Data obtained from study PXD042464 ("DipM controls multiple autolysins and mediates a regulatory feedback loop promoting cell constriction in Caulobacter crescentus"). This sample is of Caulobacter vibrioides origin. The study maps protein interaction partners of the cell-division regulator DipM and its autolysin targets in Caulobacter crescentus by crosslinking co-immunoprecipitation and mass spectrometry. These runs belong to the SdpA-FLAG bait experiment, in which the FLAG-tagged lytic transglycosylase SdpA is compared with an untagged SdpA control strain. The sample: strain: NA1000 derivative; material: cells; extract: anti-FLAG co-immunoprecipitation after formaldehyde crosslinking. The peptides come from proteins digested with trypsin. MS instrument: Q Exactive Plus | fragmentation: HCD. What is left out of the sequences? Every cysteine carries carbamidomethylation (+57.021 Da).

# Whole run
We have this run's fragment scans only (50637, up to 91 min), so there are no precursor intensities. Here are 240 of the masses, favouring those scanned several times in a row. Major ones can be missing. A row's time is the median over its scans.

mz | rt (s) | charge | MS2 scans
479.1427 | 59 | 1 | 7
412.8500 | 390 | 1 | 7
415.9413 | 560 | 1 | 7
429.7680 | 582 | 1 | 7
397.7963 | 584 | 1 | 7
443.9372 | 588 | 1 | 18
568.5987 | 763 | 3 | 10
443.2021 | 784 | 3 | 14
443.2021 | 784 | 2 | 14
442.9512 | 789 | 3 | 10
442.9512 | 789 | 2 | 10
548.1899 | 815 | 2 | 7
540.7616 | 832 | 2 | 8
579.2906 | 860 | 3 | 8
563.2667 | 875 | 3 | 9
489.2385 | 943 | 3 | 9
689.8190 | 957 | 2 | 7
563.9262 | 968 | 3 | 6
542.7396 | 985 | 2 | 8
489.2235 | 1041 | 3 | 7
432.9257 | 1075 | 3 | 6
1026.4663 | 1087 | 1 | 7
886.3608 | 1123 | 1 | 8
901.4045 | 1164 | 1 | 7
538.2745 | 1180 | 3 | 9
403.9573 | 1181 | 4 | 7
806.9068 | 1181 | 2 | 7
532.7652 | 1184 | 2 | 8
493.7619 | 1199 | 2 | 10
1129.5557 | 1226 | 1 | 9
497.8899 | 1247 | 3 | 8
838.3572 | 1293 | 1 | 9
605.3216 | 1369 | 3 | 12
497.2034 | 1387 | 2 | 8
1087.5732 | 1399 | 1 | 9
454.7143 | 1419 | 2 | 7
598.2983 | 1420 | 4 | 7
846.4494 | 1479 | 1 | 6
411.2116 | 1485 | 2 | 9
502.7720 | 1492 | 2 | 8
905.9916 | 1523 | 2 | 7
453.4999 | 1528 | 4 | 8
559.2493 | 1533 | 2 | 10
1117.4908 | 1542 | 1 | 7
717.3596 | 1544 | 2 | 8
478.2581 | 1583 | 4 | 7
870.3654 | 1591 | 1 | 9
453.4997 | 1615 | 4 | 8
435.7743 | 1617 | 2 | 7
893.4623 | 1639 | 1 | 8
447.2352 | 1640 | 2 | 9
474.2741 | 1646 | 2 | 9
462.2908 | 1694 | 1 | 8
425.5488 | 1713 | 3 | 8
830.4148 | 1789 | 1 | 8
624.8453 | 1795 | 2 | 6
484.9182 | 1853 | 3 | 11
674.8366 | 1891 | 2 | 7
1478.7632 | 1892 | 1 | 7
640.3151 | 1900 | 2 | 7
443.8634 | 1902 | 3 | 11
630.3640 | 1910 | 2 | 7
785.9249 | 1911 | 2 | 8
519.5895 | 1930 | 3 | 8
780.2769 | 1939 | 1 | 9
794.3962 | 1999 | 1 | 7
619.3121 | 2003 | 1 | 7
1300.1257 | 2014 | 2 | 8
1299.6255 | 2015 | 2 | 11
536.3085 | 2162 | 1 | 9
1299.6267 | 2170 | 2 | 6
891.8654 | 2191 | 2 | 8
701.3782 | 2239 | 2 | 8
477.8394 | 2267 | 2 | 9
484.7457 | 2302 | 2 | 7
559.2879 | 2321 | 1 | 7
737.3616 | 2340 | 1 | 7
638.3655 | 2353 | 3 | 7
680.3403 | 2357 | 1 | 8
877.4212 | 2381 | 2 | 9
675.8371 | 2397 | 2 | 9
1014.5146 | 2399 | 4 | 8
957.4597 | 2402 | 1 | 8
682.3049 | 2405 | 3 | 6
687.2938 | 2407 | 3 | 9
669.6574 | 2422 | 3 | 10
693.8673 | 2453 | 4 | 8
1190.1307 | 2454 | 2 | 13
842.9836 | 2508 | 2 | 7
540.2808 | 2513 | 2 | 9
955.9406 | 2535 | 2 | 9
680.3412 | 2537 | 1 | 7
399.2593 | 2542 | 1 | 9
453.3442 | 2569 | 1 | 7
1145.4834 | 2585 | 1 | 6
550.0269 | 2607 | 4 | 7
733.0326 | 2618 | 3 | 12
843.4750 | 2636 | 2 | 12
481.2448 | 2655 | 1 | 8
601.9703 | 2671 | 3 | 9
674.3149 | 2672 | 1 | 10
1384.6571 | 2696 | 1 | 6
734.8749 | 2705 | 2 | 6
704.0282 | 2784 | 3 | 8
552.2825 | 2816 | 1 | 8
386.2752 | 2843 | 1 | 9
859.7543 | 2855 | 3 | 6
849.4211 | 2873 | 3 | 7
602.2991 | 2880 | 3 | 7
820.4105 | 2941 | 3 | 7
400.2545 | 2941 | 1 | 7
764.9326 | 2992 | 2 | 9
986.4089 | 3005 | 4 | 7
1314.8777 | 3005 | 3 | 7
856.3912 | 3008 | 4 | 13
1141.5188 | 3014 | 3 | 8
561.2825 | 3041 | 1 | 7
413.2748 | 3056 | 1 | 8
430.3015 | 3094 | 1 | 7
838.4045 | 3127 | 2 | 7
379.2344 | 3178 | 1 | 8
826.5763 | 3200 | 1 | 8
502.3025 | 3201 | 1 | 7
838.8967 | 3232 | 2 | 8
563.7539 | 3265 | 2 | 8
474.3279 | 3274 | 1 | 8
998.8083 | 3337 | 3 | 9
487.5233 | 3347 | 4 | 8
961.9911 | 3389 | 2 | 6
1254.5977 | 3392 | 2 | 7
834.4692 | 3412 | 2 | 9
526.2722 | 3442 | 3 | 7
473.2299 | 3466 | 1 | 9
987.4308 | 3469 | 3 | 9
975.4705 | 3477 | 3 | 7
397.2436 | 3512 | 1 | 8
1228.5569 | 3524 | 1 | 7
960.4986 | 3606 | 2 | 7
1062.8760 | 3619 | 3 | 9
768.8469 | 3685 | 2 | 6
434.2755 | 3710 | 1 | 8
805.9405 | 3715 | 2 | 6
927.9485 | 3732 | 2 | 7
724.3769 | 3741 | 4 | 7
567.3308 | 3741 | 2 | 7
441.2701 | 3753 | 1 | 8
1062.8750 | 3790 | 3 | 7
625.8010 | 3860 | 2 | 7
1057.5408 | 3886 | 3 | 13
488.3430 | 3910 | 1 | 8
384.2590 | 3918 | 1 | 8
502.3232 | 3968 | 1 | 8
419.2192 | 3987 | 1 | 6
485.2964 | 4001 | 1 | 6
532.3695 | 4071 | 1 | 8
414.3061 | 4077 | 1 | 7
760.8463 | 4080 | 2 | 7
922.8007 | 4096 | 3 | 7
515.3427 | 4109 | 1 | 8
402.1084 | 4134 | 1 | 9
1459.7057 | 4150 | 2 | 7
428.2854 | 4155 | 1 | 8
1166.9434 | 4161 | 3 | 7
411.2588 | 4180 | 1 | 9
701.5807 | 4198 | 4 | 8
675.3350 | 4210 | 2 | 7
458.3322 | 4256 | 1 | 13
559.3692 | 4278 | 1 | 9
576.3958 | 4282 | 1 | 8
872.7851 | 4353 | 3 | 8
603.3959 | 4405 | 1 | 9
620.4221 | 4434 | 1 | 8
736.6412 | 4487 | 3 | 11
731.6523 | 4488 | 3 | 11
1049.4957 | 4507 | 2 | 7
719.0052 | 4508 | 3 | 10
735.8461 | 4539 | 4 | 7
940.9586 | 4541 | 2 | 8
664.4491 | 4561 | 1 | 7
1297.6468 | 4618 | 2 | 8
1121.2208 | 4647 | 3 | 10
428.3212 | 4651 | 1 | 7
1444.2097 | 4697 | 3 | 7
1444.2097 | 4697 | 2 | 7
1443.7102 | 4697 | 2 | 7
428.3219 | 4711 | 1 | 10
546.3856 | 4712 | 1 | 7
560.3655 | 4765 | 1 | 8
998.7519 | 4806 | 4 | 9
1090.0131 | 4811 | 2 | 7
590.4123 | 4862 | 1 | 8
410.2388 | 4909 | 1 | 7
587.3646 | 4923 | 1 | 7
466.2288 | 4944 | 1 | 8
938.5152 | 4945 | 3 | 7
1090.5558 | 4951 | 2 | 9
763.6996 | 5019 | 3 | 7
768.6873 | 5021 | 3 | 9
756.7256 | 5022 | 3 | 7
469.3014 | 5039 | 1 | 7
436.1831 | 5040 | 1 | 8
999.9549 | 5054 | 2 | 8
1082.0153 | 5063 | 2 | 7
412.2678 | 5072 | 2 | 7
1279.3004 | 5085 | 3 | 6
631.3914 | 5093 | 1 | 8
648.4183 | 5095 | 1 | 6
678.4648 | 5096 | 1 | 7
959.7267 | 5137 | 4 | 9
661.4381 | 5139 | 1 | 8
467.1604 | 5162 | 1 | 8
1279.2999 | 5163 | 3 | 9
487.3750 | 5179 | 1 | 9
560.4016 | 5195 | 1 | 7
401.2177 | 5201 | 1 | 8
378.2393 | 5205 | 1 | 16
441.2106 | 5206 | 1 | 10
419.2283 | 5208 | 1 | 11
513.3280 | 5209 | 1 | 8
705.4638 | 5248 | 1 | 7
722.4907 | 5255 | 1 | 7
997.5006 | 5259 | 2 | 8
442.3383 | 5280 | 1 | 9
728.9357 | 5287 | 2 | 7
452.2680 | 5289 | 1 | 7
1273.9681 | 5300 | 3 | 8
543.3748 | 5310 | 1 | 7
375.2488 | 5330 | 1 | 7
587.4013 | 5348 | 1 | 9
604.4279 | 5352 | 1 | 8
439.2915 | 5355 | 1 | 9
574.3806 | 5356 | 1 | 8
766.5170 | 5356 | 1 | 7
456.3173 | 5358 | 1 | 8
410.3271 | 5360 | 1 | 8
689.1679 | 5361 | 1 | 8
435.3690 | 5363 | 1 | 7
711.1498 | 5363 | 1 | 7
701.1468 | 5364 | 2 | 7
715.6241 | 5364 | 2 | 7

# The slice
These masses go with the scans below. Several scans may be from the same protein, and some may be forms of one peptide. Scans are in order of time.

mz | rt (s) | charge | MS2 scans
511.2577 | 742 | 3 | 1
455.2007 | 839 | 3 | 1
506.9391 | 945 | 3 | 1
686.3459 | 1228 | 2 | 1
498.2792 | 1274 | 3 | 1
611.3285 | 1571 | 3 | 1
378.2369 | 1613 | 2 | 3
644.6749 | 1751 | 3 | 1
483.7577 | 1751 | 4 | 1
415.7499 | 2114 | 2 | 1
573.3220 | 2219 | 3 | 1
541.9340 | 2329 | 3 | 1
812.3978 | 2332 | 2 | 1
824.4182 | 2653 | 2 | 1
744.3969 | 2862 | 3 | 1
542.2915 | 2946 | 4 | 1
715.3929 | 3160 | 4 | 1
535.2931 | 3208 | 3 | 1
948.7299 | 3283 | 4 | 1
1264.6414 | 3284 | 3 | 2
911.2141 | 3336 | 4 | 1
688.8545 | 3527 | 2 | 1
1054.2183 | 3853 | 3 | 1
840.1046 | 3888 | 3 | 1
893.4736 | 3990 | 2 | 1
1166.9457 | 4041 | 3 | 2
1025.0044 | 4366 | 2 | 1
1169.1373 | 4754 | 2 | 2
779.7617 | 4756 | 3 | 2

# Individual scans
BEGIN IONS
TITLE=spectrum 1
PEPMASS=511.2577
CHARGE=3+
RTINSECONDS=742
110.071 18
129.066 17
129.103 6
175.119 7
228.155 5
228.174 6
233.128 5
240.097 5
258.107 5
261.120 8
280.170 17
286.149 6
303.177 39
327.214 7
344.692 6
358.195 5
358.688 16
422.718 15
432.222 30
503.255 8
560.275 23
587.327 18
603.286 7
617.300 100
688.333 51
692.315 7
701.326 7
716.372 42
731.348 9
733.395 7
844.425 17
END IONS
First choice: LGRPYEQAGGAEQR (high, 99%)
Protein: Histidine protein kinase DivJ (divJ, Q03228)
Fragment assignments: AG internal = 129.07, y1 = 175.12, EQ-H2O internal = 240.10, EQ internal = 258.11, y2-NH3 = 286.15, y2 = 303.18, b3 = 327.21, b6^2 = 358.69, b7^2 = 422.72, y3 = 432.22, y4 = 503.26, y5 = 560.28, b5 = 587.33, y11^2 = 603.29, y6 = 617.30, y7 = 688.33, y13-NH3^2 = 701.33, b6 = 716.37, b7 = 844.43

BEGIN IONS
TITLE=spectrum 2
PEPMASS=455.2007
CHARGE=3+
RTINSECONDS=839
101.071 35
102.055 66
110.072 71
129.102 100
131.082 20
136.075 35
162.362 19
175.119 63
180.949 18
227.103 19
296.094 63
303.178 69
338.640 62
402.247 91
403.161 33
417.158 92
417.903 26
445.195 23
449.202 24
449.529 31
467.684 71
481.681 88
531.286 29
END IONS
First choice: unknown

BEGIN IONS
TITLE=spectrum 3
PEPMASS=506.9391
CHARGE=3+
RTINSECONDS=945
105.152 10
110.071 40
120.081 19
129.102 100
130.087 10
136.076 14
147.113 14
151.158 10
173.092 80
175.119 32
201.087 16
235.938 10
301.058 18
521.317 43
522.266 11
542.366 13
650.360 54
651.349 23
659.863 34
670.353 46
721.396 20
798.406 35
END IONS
First choice: AELRAEQAEAFRK (high, 99%)
Protein: UvrABC system protein B (uvrB, A0A0H3CCA9)
Fragment assignments: imm. F = 120.08, y1-H2O = 129.10, y1-NH3 = 130.09, y1 = 147.11, a2 = 173.09, b2 = 201.09, y4 = 521.32, y5 = 650.36, y11-NH3^2 = 651.35, y11^2 = 659.86, b6 = 670.35, y6 = 721.40, b7 = 798.41

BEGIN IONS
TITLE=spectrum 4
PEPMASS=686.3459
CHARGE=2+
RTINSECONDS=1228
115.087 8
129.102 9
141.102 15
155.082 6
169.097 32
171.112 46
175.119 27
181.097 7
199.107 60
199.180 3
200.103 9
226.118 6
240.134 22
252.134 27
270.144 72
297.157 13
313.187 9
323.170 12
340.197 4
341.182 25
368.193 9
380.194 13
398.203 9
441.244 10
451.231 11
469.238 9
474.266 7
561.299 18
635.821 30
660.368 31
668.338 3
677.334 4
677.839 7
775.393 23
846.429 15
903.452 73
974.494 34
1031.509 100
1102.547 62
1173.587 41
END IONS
First choice: TPAAGAGADVSGIER (high, 99%)
Protein: Carboxypeptidase Q (CCNA_02627, A0A0H3CB13)
Fragment assignments: PA-CO internal = 141.10, PA internal = 169.10, a2 = 171.11, y1 = 175.12, b2-H2O = 181.10, b2 = 199.11, AAG internal = 200.10, PAA internal = 240.13, b3-H2O = 252.13, b3 = 270.14, PAAG internal = 297.16, a4 = 313.19, b4-H2O = 323.17, b4 = 341.18, PAAGA internal = 368.19, b5-H2O = 380.19, b5 = 398.20, a6 = 441.24, b6-H2O = 451.23, b6 = 469.24, y4 = 474.27, y5 = 561.30, y14^2 = 635.82, y6 = 660.37, p-H2O^2 = 677.33, p-NH3^2 = 677.84, y7 = 775.39, y8 = 846.43, y9 = 903.45, y10 = 974.49, y11 = 1031.51, y12 = 1102.55, y13 = 1173.59

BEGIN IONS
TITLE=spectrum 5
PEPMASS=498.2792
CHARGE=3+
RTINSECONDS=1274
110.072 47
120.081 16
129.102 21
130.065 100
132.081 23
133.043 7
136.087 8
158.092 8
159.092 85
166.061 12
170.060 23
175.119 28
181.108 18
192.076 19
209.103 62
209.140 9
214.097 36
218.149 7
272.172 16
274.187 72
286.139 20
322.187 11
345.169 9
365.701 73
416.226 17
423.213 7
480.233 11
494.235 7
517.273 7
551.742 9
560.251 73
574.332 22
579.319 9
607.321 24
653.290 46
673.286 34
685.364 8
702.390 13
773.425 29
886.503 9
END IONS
First choice: AHIDGLIAQGKDVR (high, 99%)
Protein: ATP synthase gamma chain (atpG, B8H5I1)
Fragment assignments: imm. H = 110.07, y1-NH3 = 158.09, y1 = 175.12, a2 = 181.11, b2 = 209.10, y2 = 274.19, IDG internal = 286.14, b3 = 322.19, b5 = 494.24, y5 = 574.33, b6 = 607.32, y6-NH3 = 685.36, y6 = 702.39, y7 = 773.43, y8 = 886.50

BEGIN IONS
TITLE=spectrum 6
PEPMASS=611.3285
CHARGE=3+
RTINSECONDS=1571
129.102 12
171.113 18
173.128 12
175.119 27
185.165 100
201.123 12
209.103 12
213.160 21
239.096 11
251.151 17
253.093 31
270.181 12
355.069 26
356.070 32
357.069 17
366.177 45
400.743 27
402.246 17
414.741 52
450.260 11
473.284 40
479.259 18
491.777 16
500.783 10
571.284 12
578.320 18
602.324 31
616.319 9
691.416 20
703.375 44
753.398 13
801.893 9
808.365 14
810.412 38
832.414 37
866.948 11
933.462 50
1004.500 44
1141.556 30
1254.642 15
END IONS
First choice: VIDHLLHATETEAVQR (high, 99%)
Protein: GntR-family transcriptional regulator (CCNA_02904, A0A0H3CAZ4)
Fragment assignments: AV internal = 171.11, y1 = 175.12, a2 = 185.17, HA internal = 209.10, b2 = 213.16, HL internal = 251.15, DH internal = 253.09, IDH internal = 366.18, y3 = 402.25, b7^2 = 414.74, b8^2 = 450.26, y4 = 473.28, IDHL internal = 479.26, b9-H2O^2 = 491.78, b9^2 = 500.78, y10^2 = 571.28, b5 = 578.32, y5 = 602.32, b6 = 691.42, y6 = 703.38, y14-NH3^2 = 801.89, y14^2 = 810.41, y7 = 832.41, y15^2 = 866.95, y8 = 933.46, y9 = 1004.50, y10 = 1141.56, y11 = 1254.64

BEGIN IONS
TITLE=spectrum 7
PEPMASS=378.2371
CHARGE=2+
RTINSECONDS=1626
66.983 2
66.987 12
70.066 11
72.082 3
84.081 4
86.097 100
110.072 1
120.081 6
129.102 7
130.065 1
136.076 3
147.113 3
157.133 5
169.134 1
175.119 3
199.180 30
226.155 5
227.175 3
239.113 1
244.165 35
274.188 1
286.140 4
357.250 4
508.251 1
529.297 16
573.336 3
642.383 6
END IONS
First choice: LIGDLPK (high, 99%)
Protein: Carboxypeptidase Q (CCNA_02627, A0A0H3CB13)
Fragment assignments: imm. P = 70.07, imm. K-NH3 = 84.08, imm. L/I = 86.10, y1-H2O = 129.10, y1 = 147.11, a2 = 199.18, y2-H2O = 226.16, b2 = 227.18, y2 = 244.17, IGD internal = 286.14, y3 = 357.25, y5 = 529.30, y6 = 642.38

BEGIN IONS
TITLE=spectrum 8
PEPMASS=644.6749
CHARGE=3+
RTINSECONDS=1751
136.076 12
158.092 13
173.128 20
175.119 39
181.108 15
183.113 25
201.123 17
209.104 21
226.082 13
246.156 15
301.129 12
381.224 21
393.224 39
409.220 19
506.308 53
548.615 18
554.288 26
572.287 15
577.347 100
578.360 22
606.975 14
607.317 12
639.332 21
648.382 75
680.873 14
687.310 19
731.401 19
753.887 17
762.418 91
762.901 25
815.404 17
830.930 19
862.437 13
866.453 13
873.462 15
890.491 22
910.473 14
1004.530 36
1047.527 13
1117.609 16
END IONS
First choice: LSAHYDKINQNAALFAR (high, 99%)
Protein: Peptidyl-dipeptidase DCP (CCNA_03816, A0A0H3CG38)
Fragment assignments: imm. Y = 136.08, y1-NH3 = 158.09, a2 = 173.13, y1 = 175.12, AH-CO internal = 181.11, b2-H2O = 183.11, b2 = 201.12, AH internal = 209.10, y2 = 246.16, HY internal = 301.13, a4 = 381.22, y3 = 393.22, b4 = 409.22, y4 = 506.31, y14^3 = 554.29, b5 = 572.29, y5 = 577.35, y6 = 648.38, y12^2 = 680.87, b6 = 687.31, y13-NH3^2 = 753.89, y7 = 762.42, b7 = 815.40, y14^2 = 830.93, y15^2 = 866.45, y8-NH3 = 873.46, y8 = 890.49, b8-H2O = 910.47, y9 = 1004.53, y10 = 1117.61

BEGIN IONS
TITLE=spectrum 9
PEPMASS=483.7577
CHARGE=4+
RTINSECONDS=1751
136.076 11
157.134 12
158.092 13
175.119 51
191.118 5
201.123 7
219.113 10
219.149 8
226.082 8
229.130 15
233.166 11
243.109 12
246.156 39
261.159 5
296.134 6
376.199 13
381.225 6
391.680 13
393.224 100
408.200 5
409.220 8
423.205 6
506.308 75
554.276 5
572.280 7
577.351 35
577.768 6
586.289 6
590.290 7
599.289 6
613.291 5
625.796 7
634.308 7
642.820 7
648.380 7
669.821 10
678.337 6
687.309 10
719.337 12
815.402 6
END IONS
The same neutral mass as scan 8, at another charge and at about the same time. Shared peaks include that scan's b6, b7, y1, y2, y3, y4, y5 and y6.
First choice: LSAHYDKINQNAALFAR (high, 99%)
Protein: Peptidyl-dipeptidase DCP (CCNA_03816, A0A0H3CG38)
Fragment assignments: imm. Y = 136.08, y1-NH3 = 158.09, y1 = 175.12, FA-CO internal = 191.12, b2 = 201.12, FA internal = 219.11, y2-NH3 = 229.13, LF-CO internal = 233.17, NQ internal = 243.11, y2 = 246.16, LF internal = 261.16, SAH internal = 296.13, y3-NH3 = 376.20, a4 = 381.23, y3 = 393.22, b4 = 409.22, y4 = 506.31, b5-H2O = 554.28, b5 = 572.28, y5 = 577.35, b11-NH3^2 = 634.31, b11^2 = 642.82, y6 = 648.38, b12-NH3^2 = 669.82, b12^2 = 678.34, b6 = 687.31, b7 = 815.40

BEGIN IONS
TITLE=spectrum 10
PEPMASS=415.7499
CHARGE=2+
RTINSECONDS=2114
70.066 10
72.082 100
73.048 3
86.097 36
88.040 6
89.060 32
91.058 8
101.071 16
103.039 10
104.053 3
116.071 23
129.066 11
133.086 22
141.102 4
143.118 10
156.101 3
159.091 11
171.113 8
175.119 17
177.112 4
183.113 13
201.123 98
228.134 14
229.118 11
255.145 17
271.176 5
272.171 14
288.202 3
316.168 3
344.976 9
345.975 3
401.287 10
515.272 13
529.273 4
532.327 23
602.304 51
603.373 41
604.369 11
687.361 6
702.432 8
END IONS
First choice: GAVAMLIR (high, 99%)
Protein: Carboxypeptidase Q (CCNA_02627, A0A0H3CB13)
Fragment assignments: imm. V = 72.08, imm. L/I = 86.10, a2 = 101.07, imm. M = 104.05, b2 = 129.07, AV-CO internal = 143.12, AV internal = 171.11, y1 = 175.12, b3 = 228.13, y2-NH3 = 271.18, y2 = 288.20, AML internal = 316.17, y3 = 401.29, y4 = 532.33, y6 = 702.43

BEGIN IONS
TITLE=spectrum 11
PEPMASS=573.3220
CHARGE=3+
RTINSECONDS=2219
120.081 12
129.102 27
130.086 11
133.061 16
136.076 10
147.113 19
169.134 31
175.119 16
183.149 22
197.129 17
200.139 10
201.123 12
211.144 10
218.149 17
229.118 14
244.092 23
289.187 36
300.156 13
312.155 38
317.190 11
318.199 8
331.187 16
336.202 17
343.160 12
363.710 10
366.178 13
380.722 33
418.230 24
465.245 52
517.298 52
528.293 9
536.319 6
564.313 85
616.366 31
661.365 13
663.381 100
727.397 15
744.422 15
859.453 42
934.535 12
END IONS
First choice: VVHEVVPVDQVVEAAK (high, 99%)
Protein: Multifunctional fatty acid oxidation complex subunit alpha FadJ (CCNA_00074, A0A0H3C4F3)
Fragment assignments: y1-H2O = 129.10, y1-NH3 = 130.09, y1 = 147.11, VP-CO internal = 169.13, VP internal = 197.13, y2-H2O = 200.14, y2-NH3 = 201.12, y2 = 218.15, EV internal = 229.12, DQ internal = 244.09, y3 = 289.19, VEA internal = 300.16, PVD internal = 312.16, b3 = 336.20, VDQ internal = 343.16, y7-H2O^2 = 363.71, VHE internal = 366.18, b7^2 = 380.72, y4 = 418.23, b4 = 465.25, y5 = 517.30, y10^2 = 528.29, a5 = 536.32, b5 = 564.31, y6 = 616.37, b6 = 663.38, y7-NH3 = 727.40, y7 = 744.42, y8 = 859.45

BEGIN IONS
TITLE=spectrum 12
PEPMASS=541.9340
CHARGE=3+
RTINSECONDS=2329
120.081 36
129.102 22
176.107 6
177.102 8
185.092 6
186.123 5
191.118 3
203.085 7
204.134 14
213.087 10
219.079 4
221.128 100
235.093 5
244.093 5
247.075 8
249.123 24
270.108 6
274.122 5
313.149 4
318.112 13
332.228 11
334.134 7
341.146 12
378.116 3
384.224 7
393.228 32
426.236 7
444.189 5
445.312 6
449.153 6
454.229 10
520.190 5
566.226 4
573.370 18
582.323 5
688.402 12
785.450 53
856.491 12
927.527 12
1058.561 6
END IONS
First choice: TFADMMAAPDGALKGK (high, 99%)
Protein: Carboxypeptidase Q (CCNA_02627, A0A0H3CB13)
Fragment assignments: imm. F = 120.08, y1-H2O = 129.10, PD-CO internal = 185.09, y2-H2O = 186.12, MA internal = 203.09, y2 = 204.13, PD internal = 213.09, DM-CO internal = 219.08, a2 = 221.13, DGA internal = 244.09, DM internal = 247.08, b2 = 249.12, PDG internal = 270.11, MAA internal = 274.12, ADM internal = 318.11, y3 = 332.23, APDG internal = 341.15, DMM internal = 378.12, y8-H2O^2 = 384.22, y8^2 = 393.23, y4 = 445.31, ADMM internal = 449.15, PDGAL internal = 454.23, b5 = 566.23, y6 = 573.37, PDGALK internal = 582.32, y7 = 688.40, y8 = 785.45, y9 = 856.49, y10 = 927.53, y11 = 1058.56

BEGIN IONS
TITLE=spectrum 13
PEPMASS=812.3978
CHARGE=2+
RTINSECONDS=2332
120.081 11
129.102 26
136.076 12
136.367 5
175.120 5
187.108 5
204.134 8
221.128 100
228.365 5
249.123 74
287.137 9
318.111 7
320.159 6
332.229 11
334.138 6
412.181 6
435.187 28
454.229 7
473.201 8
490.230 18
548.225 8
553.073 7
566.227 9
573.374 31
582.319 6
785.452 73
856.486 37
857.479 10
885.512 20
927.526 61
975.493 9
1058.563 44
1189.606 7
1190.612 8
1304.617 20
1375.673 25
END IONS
The same neutral mass as scan 12, at another charge and at about the same time. The peaks in common include that scan's b5, y2, y3, y6, y8, y9, y10 and y11.
First choice: TFADMMAAPDGALKGK (high, 99%)
Protein: Carboxypeptidase Q (CCNA_02627, A0A0H3CB13)
Fragment assignments: imm. F = 120.08, y1-H2O = 129.10, y2-NH3 = 187.11, y2 = 204.13, a2 = 221.13, b2 = 249.12, ADM internal = 318.11, b3 = 320.16, y3 = 332.23, FAD internal = 334.14, b4 = 435.19, PDGAL internal = 454.23, b5 = 566.23, y6 = 573.37, y8 = 785.45, y9 = 856.49, y10 = 927.53, y11 = 1058.56, y12 = 1189.61, y12+i = 1190.61, y14 = 1375.67

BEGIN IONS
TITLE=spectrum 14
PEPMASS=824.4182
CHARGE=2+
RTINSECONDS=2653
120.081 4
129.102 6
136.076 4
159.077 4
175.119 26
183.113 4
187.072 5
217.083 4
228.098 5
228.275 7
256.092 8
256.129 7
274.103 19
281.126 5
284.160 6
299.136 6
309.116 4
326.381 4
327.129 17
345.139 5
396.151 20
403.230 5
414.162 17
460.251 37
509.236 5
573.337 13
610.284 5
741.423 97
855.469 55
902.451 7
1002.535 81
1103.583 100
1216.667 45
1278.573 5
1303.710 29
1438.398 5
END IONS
First choice: EGSASLTFNPALGVER (high, 99%)
Protein: Histidine protein kinase DivJ (divJ, Q03228)
Fragment assignments: imm. F = 120.08, a2 = 159.08, y1 = 175.12, b2 = 187.07, b3-H2O = 256.09, b3 = 274.10, b4-H2O = 327.13, b4 = 345.14, y3 = 403.23, b5-H2O = 414.16, y4 = 460.25, y5 = 573.34, y7 = 741.42, y8 = 855.47, y9 = 1002.54, y10 = 1103.58, y11 = 1216.67, y12 = 1303.71

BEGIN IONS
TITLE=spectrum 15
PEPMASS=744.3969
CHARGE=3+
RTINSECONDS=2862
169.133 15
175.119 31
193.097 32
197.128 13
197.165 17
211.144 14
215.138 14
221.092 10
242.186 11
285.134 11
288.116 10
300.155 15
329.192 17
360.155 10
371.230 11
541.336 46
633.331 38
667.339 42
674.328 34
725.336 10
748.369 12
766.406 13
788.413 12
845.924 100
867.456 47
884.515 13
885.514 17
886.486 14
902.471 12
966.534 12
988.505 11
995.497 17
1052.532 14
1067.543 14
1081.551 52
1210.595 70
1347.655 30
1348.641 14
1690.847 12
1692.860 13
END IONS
First choice: KLEGIPVFHEDVTVYEVTR (high, 99%)
Protein: Peptidyl-dipeptidase DCP (CCNA_03816, A0A0H3CG38)
Fragment assignments: PV-CO internal = 169.13, y1 = 175.12, PV internal = 197.13, IP internal = 211.14, b2 = 242.19, FH internal = 285.13, LEG internal = 300.16, b3 = 371.23, b5 = 541.34, b11^2 = 633.33, y5 = 667.34, y11^2 = 674.33, y6 = 766.41, y14^2 = 845.92, y7 = 867.46, b8 = 884.52, y15^2 = 902.47, y8 = 966.53, y17^2 = 995.50, y9 = 1081.55, y10 = 1210.60, y11 = 1347.66, y14 = 1690.85

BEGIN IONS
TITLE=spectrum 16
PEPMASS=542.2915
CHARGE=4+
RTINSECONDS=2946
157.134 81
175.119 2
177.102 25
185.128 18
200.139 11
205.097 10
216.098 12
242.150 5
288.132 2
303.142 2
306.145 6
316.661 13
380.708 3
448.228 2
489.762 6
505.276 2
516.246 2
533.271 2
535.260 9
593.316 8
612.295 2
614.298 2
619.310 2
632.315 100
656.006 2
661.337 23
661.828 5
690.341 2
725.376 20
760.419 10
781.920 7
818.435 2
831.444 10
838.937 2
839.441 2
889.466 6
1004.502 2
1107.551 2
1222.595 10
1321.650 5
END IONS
First choice: ALGFTNIKVDEFAKPSWSR (high, 99%)
Protein: Carboxypeptidase Q (CCNA_02627, A0A0H3CB13)
Fragment assignments: a2 = 157.13, y1 = 175.12, GF-CO internal = 177.10, b2 = 185.13, AK internal = 200.14, GF internal = 205.10, TN internal = 216.10, b3 = 242.15, GFT-H2O internal = 288.13, GFT internal = 306.15, y5^2 = 316.66, y6^2 = 380.71, y3 = 448.23, y8^2 = 489.76, y4 = 535.26, y15^3 = 593.32, y5-H2O = 614.30, y5 = 632.32, y11^2 = 661.34, y12^2 = 725.38, y6 = 760.42, y13^2 = 781.92, y7 = 831.44, y14^2 = 838.94, y14^2+i = 839.44, y15^2 = 889.47, y9 = 1107.55, y10 = 1222.60, y11 = 1321.65

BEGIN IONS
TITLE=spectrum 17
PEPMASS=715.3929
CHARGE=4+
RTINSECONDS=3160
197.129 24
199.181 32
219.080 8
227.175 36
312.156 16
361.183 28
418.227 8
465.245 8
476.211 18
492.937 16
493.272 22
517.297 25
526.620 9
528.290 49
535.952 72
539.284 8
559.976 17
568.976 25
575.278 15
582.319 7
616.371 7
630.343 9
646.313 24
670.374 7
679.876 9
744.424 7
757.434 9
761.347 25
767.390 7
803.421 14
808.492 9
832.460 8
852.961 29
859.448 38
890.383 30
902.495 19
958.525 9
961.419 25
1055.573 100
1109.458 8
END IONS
Compared with scan 11, the neutral mass is about 1140.60 Da heavier. The peaks in common include that scan's y4, y5, y6, y7, y8 and y10^2.
First choice: SMKPAEALANKVVHEVVPVDQVVEAAK (fairly high, 90%)
Protein: Multifunctional fatty acid oxidation complex subunit alpha FadJ (CCNA_00074, A0A0H3C4F3)
Fragment assignments: VP internal = 197.13, b2 = 219.08, PVD internal = 312.16, y4 = 418.23, VVHE internal = 465.25, b14^3 = 492.94, b14^3+i = 493.27, y5 = 517.30, y10^2 = 528.29, b15^3 = 535.95, PVDQV internal = 539.28, b16^3 = 568.98, y6 = 616.37, b13^2 = 670.37, y7 = 744.42, b15^2 = 803.42, b16^2 = 852.96, y8 = 859.45, b17^2 = 902.50, y9 = 958.53, y10 = 1055.57

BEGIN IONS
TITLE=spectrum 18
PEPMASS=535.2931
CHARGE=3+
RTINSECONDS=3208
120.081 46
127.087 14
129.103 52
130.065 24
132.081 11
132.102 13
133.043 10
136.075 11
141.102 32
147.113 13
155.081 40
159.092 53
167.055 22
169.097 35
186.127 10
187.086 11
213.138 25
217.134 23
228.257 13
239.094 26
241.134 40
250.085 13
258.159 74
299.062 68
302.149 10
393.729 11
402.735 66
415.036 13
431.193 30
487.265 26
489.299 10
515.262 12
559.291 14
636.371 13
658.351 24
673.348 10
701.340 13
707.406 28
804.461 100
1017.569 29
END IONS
First choice: WVGPFGGVPAFDKVK (high, 99%)
Protein: Peptidyl-dipeptidase DCP (CCNA_03816, A0A0H3CG38)
Fragment assignments: imm. F = 120.08, GP-CO internal = 127.09, y1-H2O = 129.10, PA-CO internal = 141.10, y1 = 147.11, GP internal = 155.08, imm. W = 159.09, PA internal = 169.10, a2 = 258.16, GPF internal = 302.15, y7-H2O^2 = 393.73, y7^2 = 402.74, PAFD internal = 431.19, y4 = 489.30, PAFDK internal = 559.29, y5 = 636.37, PAFDKV internal = 658.35, a7 = 673.35, b7 = 701.34, y6 = 707.41, y7 = 804.46, y10 = 1017.57

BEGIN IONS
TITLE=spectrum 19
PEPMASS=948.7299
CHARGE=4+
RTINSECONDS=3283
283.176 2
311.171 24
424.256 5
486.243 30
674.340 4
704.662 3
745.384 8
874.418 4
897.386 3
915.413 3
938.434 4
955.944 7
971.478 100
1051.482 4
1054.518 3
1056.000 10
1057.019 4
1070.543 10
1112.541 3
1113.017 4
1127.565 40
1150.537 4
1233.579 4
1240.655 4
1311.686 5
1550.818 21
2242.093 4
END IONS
First choice: SISTSDSTVPHTGGTASGEGVVTIPAAAIGVPEAEQLER (fairly high, 90%)
Protein: Carboxypeptidase Q (CCNA_02627, A0A0H3CB13)
Fragment assignments: PAAA internal = 311.17, PAAAI internal = 424.26, y8^2 = 486.24, y5 = 674.34, y6 = 745.38, y7 = 874.42, b20^2 = 915.41, b21-H2O^2 = 955.94, y8 = 971.48, b23-H2O^2 = 1056.00, y9 = 1070.54, y10 = 1127.57, y11 = 1240.66, y12 = 1311.69, y15 = 1550.82, b24 = 2242.09

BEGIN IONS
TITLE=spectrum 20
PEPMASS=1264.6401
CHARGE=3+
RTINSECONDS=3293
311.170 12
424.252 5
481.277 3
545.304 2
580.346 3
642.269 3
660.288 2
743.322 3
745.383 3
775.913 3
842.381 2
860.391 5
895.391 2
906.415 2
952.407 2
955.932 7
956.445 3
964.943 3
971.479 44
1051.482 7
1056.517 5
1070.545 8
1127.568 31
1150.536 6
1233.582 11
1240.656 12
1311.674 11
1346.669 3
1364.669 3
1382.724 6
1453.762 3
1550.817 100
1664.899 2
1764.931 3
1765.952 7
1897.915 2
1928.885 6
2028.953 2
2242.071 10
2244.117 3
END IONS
The same neutral mass as scan 19, at another charge and at about the same time. Recurring here: that scan's b24, y6, y8, y9, y10, y11 and y15.
First choice: SISTSDSTVPHTGGTASGEGVVTIPAAAIGVPEAEQLER (fairly high, 90%)
Protein: Carboxypeptidase Q (CCNA_02627, A0A0H3CB13)
Fragment assignments: PAAA internal = 311.17, PAAAI internal = 424.25, PAAAIG internal = 481.28, y4 = 545.30, b7-H2O = 660.29, y6 = 745.38, y15^2 = 775.91, b9-H2O = 860.39, b21-H2O^2 = 955.93, b21^2 = 964.94, y8 = 971.48, y9 = 1070.55, y10 = 1127.57, y11 = 1240.66, y13 = 1382.72, y14 = 1453.76, y15 = 1550.82, y17 = 1764.93, b21 = 1928.89, b24 = 2242.07

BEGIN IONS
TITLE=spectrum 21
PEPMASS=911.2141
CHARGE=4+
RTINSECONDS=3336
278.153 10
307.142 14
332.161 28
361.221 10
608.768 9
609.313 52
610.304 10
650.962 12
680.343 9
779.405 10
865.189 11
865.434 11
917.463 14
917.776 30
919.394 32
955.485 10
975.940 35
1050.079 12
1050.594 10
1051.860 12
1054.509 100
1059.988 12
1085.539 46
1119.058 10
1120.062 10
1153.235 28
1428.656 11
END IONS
First choice: ALGFTNIKVDEFAKPSWSRGEESAELVAPYAMK (low, 60%); or none of these (low, 40%)
Protein: Carboxypeptidase Q (CCNA_02627, A0A0H3CB13), if the peptide is right
Fragment assignments: y2 = 278.15, y3-NH3 = 332.16, y5 = 609.31, y6 = 680.34, y7 = 779.41, b25^3 = 917.46, y19^2 = 1054.51, y31^3 = 1153.24

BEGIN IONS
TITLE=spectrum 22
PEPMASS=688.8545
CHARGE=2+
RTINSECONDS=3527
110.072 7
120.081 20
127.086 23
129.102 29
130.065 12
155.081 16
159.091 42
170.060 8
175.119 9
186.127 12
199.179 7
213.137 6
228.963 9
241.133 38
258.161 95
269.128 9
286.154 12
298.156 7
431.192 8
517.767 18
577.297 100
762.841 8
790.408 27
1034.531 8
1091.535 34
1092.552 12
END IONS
First choice: WVGPFGGVPAFDK (fairly high, 90%)
Protein: Peptidyl-dipeptidase DCP (CCNA_03816, A0A0H3CG38)
Fragment assignments: imm. F = 120.08, GP-CO internal = 127.09, y1-H2O = 129.10, GP internal = 155.08, imm. W = 159.09, a2 = 258.16, b2 = 286.15, PAFD internal = 431.19, y10^2 = 517.77, y5 = 577.30, y8 = 790.41, y10 = 1034.53

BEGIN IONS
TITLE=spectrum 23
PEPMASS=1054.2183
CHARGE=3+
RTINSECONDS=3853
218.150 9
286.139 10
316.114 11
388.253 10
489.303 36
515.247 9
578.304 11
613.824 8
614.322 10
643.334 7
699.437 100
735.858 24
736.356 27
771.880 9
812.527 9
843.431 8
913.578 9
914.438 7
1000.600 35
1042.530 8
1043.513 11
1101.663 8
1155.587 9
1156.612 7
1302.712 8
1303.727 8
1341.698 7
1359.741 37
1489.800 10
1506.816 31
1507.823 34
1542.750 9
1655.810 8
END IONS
First choice: ADVTQKAEAQLAEDAIFGSNTSTLPITGLAK (high, 99%)
Protein: Multifunctional fatty acid oxidation complex subunit alpha FadJ (CCNA_00074, A0A0H3C4F3)
Fragment assignments: y2 = 218.15, b3 = 286.14, AED internal = 316.11, y4 = 388.25, y5 = 489.30, b5 = 515.25, b11^2 = 578.30, b12^2 = 613.82, b12^2+i = 614.32, b6 = 643.33, y7 = 699.44, b14^2 = 735.86, b14^2+i = 736.36, y8 = 812.53, b8 = 843.43, y9 = 913.58, y10 = 1000.60, b10 = 1042.53, y11 = 1101.66, b11 = 1155.59, y13 = 1302.71, y14 = 1359.74, y15-NH3 = 1489.80, y15 = 1506.82, y15+i = 1507.82

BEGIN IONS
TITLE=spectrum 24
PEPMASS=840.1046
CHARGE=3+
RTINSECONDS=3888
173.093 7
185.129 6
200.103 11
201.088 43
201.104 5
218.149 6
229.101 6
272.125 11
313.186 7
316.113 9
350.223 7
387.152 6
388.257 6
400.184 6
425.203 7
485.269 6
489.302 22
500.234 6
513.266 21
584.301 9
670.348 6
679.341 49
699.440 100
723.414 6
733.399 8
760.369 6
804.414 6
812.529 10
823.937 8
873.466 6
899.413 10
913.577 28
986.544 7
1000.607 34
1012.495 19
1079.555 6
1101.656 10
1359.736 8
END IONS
Relative to scan 23, the neutral mass is about 642.34 Da lighter. Shared peaks include scan 23's y4, y5, y7, y8, y9, y10, y11 and y14. Shifted by that mass: scan 23's b8 to 201.09 (b2 here), b10 to 400.18 (b4 here).
First choice: AEAQLAEDAIFGSNTSTLPITGLAK (high, 99%)
Protein: Multifunctional fatty acid oxidation complex subunit alpha FadJ (CCNA_00074, A0A0H3C4F3)
Fragment assignments: a2 = 173.09, LA internal = 185.13, AQ internal = 200.10, b2 = 201.09, y2 = 218.15, b3 = 272.13, AQL internal = 313.19, AED internal = 316.11, y7^2 = 350.22, AEDA internal = 387.15, y4 = 388.26, b4 = 400.18, a5 = 485.27, y5 = 489.30, b5 = 513.27, b6 = 584.30, y7 = 699.44, y8 = 812.53, b9 = 899.41, y9 = 913.58, y10 = 1000.61, b10 = 1012.50, y11 = 1101.66, y14 = 1359.74

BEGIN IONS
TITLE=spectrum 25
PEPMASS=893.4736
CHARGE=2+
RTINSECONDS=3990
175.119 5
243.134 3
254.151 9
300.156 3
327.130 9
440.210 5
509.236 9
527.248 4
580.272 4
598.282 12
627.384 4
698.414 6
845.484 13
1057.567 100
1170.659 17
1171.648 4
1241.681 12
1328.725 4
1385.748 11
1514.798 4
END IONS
First choice: ASIEGSALPDFAPLLER (high, 99%)
Protein: M61 glycyl aminopeptidase (CCNA_02622, A0A0H3CCL1)
Fragment assignments: y1 = 175.12, IE internal = 243.13, b3-H2O = 254.15, IEG internal = 300.16, b5-H2O = 440.21, b6-H2O = 527.25, b7-H2O = 598.28, y5 = 627.38, y6 = 698.41, y7 = 845.48, y9 = 1057.57, y10 = 1170.66, y11 = 1241.68, y12 = 1328.73, y13 = 1385.75, y14 = 1514.80

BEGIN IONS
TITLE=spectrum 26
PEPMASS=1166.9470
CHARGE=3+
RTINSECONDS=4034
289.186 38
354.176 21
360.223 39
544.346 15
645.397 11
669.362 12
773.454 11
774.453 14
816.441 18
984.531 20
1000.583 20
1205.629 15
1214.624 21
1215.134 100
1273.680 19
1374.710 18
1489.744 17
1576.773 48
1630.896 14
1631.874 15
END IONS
First choice: unknown

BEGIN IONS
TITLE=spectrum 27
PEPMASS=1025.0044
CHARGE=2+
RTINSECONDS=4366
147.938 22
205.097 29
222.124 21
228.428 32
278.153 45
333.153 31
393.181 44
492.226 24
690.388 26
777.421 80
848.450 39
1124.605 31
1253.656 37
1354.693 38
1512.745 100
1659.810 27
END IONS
First choice: FGQGFGTTEYLASALIDMK (high, 99%)
Protein: Peptidyl-dipeptidase DCP (CCNA_03816, A0A0H3CG38)
Fragment assignments: b2 = 205.10, y2 = 278.15, b3 = 333.15, y3 = 393.18, y6 = 690.39, y7 = 777.42, y8 = 848.45, y10 = 1124.61, y11 = 1253.66, y12 = 1354.69, y14 = 1512.75, y15 = 1659.81

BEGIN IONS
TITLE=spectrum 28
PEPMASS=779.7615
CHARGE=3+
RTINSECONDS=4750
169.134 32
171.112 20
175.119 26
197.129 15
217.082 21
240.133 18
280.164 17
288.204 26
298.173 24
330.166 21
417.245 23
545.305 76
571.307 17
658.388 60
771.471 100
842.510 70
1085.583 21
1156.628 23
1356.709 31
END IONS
First choice: GLSELAPVTIAEADQALIQEIR (high, 99%)
Protein: Multifunctional fatty acid oxidation complex subunit alpha FadJ (CCNA_00074, A0A0H3C4F3)
Fragment assignments: PV-CO internal = 169.13, b2 = 171.11, y1 = 175.12, PV internal = 197.13, SE internal = 217.08, b3-H2O = 240.13, y2 = 288.20, LSE internal = 330.17, y3 = 417.25, y4 = 545.31, b6 = 571.31, y5 = 658.39, y6 = 771.47, y7 = 842.51, y9 = 1085.58, y10 = 1156.63, y12 = 1356.71

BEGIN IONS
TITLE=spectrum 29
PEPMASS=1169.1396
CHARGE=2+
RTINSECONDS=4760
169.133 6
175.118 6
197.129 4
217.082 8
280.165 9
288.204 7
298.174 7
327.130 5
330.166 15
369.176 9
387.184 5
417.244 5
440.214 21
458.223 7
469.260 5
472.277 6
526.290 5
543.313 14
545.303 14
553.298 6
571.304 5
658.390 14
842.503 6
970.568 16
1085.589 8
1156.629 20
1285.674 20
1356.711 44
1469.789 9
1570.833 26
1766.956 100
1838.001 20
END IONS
Same neutral mass as scan 28, at another charge and at about the same time. Shared peaks include that scan's y2, y3, y4, y5, y7, y9, y10 and y12.
First choice: GLSELAPVTIAEADQALIQEIR (high, 99%)
Protein: Multifunctional fatty acid oxidation complex subunit alpha FadJ (CCNA_00074, A0A0H3C4F3)
Fragment assignments: PV-CO internal = 169.13, y1 = 175.12, PV internal = 197.13, SE internal = 217.08, PVT-H2O internal = 280.17, y2 = 288.20, PVT internal = 298.17, LSE internal = 330.17, b4-H2O = 369.18, b4 = 387.18, y3 = 417.24, a6 = 543.31, y4 = 545.30, b6-H2O = 553.30, b6 = 571.30, y5 = 658.39, y7 = 842.50, y8 = 970.57, y9 = 1085.59, y10 = 1156.63, y11 = 1285.67, y12 = 1356.71, y13 = 1469.79, y14 = 1570.83, y16 = 1766.96, y17 = 1838.00

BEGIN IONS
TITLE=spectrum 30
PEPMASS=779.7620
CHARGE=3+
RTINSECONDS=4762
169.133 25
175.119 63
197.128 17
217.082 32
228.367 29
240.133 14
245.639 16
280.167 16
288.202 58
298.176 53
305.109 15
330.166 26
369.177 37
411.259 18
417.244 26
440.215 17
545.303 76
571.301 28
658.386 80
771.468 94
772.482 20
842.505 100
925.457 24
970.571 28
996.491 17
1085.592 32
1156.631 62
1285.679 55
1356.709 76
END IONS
The same neutral mass as scan 29, at another charge and at about the same time. Recurring here: that scan's y4, y5, y7, y8, y9, y10, y11 and y12.
First choice: GLSELAPVTIAEADQALIQEIR (high, 99%)
Protein: Multifunctional fatty acid oxidation complex subunit alpha FadJ (CCNA_00074, A0A0H3C4F3)
Fragment assignments: PV-CO internal = 169.13, y1 = 175.12, PV internal = 197.13, SE internal = 217.08, b3-H2O = 240.13, PVT-H2O internal = 280.17, y2 = 288.20, PVT internal = 298.18, LSE internal = 330.17, b4-H2O = 369.18, PVTI internal = 411.26, y3 = 417.24, y4 = 545.30, b6 = 571.30, y5 = 658.39, y6 = 771.47, y7 = 842.51, y8 = 970.57, y9 = 1085.59, y10 = 1156.63, y11 = 1285.68, y12 = 1356.71

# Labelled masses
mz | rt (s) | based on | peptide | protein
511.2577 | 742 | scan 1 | LGRPYEQAGGAEQR | divJ
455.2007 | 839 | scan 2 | unknown | -
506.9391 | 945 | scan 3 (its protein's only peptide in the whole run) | AELRAEQAEAFRK | uvrB (rests on one peptide)
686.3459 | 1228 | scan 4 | TPAAGAGADVSGIER | Carboxypeptidase Q (A0A0H3CB13)
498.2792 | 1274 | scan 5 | AHIDGLIAQGKDVR | atpG
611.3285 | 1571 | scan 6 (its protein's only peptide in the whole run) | VIDHLLHATETEAVQR | GntR-family transcriptional regulator (A0A0H3CAZ4) (rests on one peptide)
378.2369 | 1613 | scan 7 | LIGDLPK | Carboxypeptidase Q (A0A0H3CB13)
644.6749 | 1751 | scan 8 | LSAHYDKINQNAALFAR | Peptidyl-dipeptidase DCP (A0A0H3CG38)
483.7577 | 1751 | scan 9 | LSAHYDKINQNAALFAR | Peptidyl-dipeptidase DCP (A0A0H3CG38)
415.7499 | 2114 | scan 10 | GAVAMLIR | Carboxypeptidase Q (A0A0H3CB13)
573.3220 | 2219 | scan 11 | VVHEVVPVDQVVEAAK | Multifunctional fatty acid oxidation complex subunit alpha FadJ (A0A0H3C4F3)
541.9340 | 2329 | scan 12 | TFADMMAAPDGALKGK | Carboxypeptidase Q (A0A0H3CB13)
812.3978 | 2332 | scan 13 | TFADMMAAPDGALKGK | Carboxypeptidase Q (A0A0H3CB13)
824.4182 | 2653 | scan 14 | EGSASLTFNPALGVER | divJ
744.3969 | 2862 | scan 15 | KLEGIPVFHEDVTVYEVTR | Peptidyl-dipeptidase DCP (A0A0H3CG38)
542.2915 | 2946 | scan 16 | ALGFTNIKVDEFAKPSWSR | Carboxypeptidase Q (A0A0H3CB13)
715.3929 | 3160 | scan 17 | SMKPAEALANKVVHEVVPVDQVVEAAK | Multifunctional fatty acid oxidation complex subunit alpha FadJ (A0A0H3C4F3)
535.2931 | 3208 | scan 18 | WVGPFGGVPAFDKVK | Peptidyl-dipeptidase DCP (A0A0H3CG38)
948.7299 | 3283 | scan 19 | SISTSDSTVPHTGGTASGEGVVTIPAAAIGVPEAEQLER | Carboxypeptidase Q (A0A0H3CB13)
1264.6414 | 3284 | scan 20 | SISTSDSTVPHTGGTASGEGVVTIPAAAIGVPEAEQLER | Carboxypeptidase Q (A0A0H3CB13)
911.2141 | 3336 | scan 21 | ALGFTNIKVDEFAKPSWSRGEESAELVAPYAMK (uncertain) | Carboxypeptidase Q (A0A0H3CB13), if the peptide is right
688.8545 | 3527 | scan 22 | WVGPFGGVPAFDK | Peptidyl-dipeptidase DCP (A0A0H3CG38)
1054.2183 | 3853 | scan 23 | ADVTQKAEAQLAEDAIFGSNTSTLPITGLAK | Multifunctional fatty acid oxidation complex subunit alpha FadJ (A0A0H3C4F3)
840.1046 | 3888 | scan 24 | AEAQLAEDAIFGSNTSTLPITGLAK | Multifunctional fatty acid oxidation complex subunit alpha FadJ (A0A0H3C4F3)
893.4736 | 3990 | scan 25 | ASIEGSALPDFAPLLER | M61 glycyl aminopeptidase (A0A0H3CCL1)
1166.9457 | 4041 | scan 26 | unknown | -
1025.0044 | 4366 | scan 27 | FGQGFGTTEYLASALIDMK | Peptidyl-dipeptidase DCP (A0A0H3CG38)
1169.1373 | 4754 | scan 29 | GLSELAPVTIAEADQALIQEIR | Multifunctional fatty acid oxidation complex subunit alpha FadJ (A0A0H3C4F3)
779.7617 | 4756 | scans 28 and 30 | GLSELAPVTIAEADQALIQEIR | Multifunctional fatty acid oxidation complex subunit alpha FadJ (A0A0H3C4F3)

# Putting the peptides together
- Scans 1 and 14: 2 peptides of Histidine protein kinase DivJ (divJ, Q03228). These scans cover residues 269-284 and 498-511 of its 597 residues.
- Scans 4, 7, 10, 12, 13, 16, 19 and 20: 6 peptides of Carboxypeptidase Q (CCNA_02627, A0A0H3CB13). These scans cover residues 76-94, 134-149, 184-230, 302-308 and 387-401 of its 467 residues. Scan 21 may belong here too.
- Scans 8, 9, 15, 18, 22 and 27: 5 peptides of Peptidyl-dipeptidase DCP (CCNA_03816, A0A0H3CG38). These scans cover residues 36-50, 125-141, 407-425 and 565-583 of its 708 residues.
- Scans 11, 17, 23, 24, 28, 29 and 30: 5 peptides of Multifunctional fatty acid oxidation complex subunit alpha FadJ (CCNA_00074, A0A0H3C4F3). These scans cover residues 181-207, 418-448 and 614-635 of its 733 residues.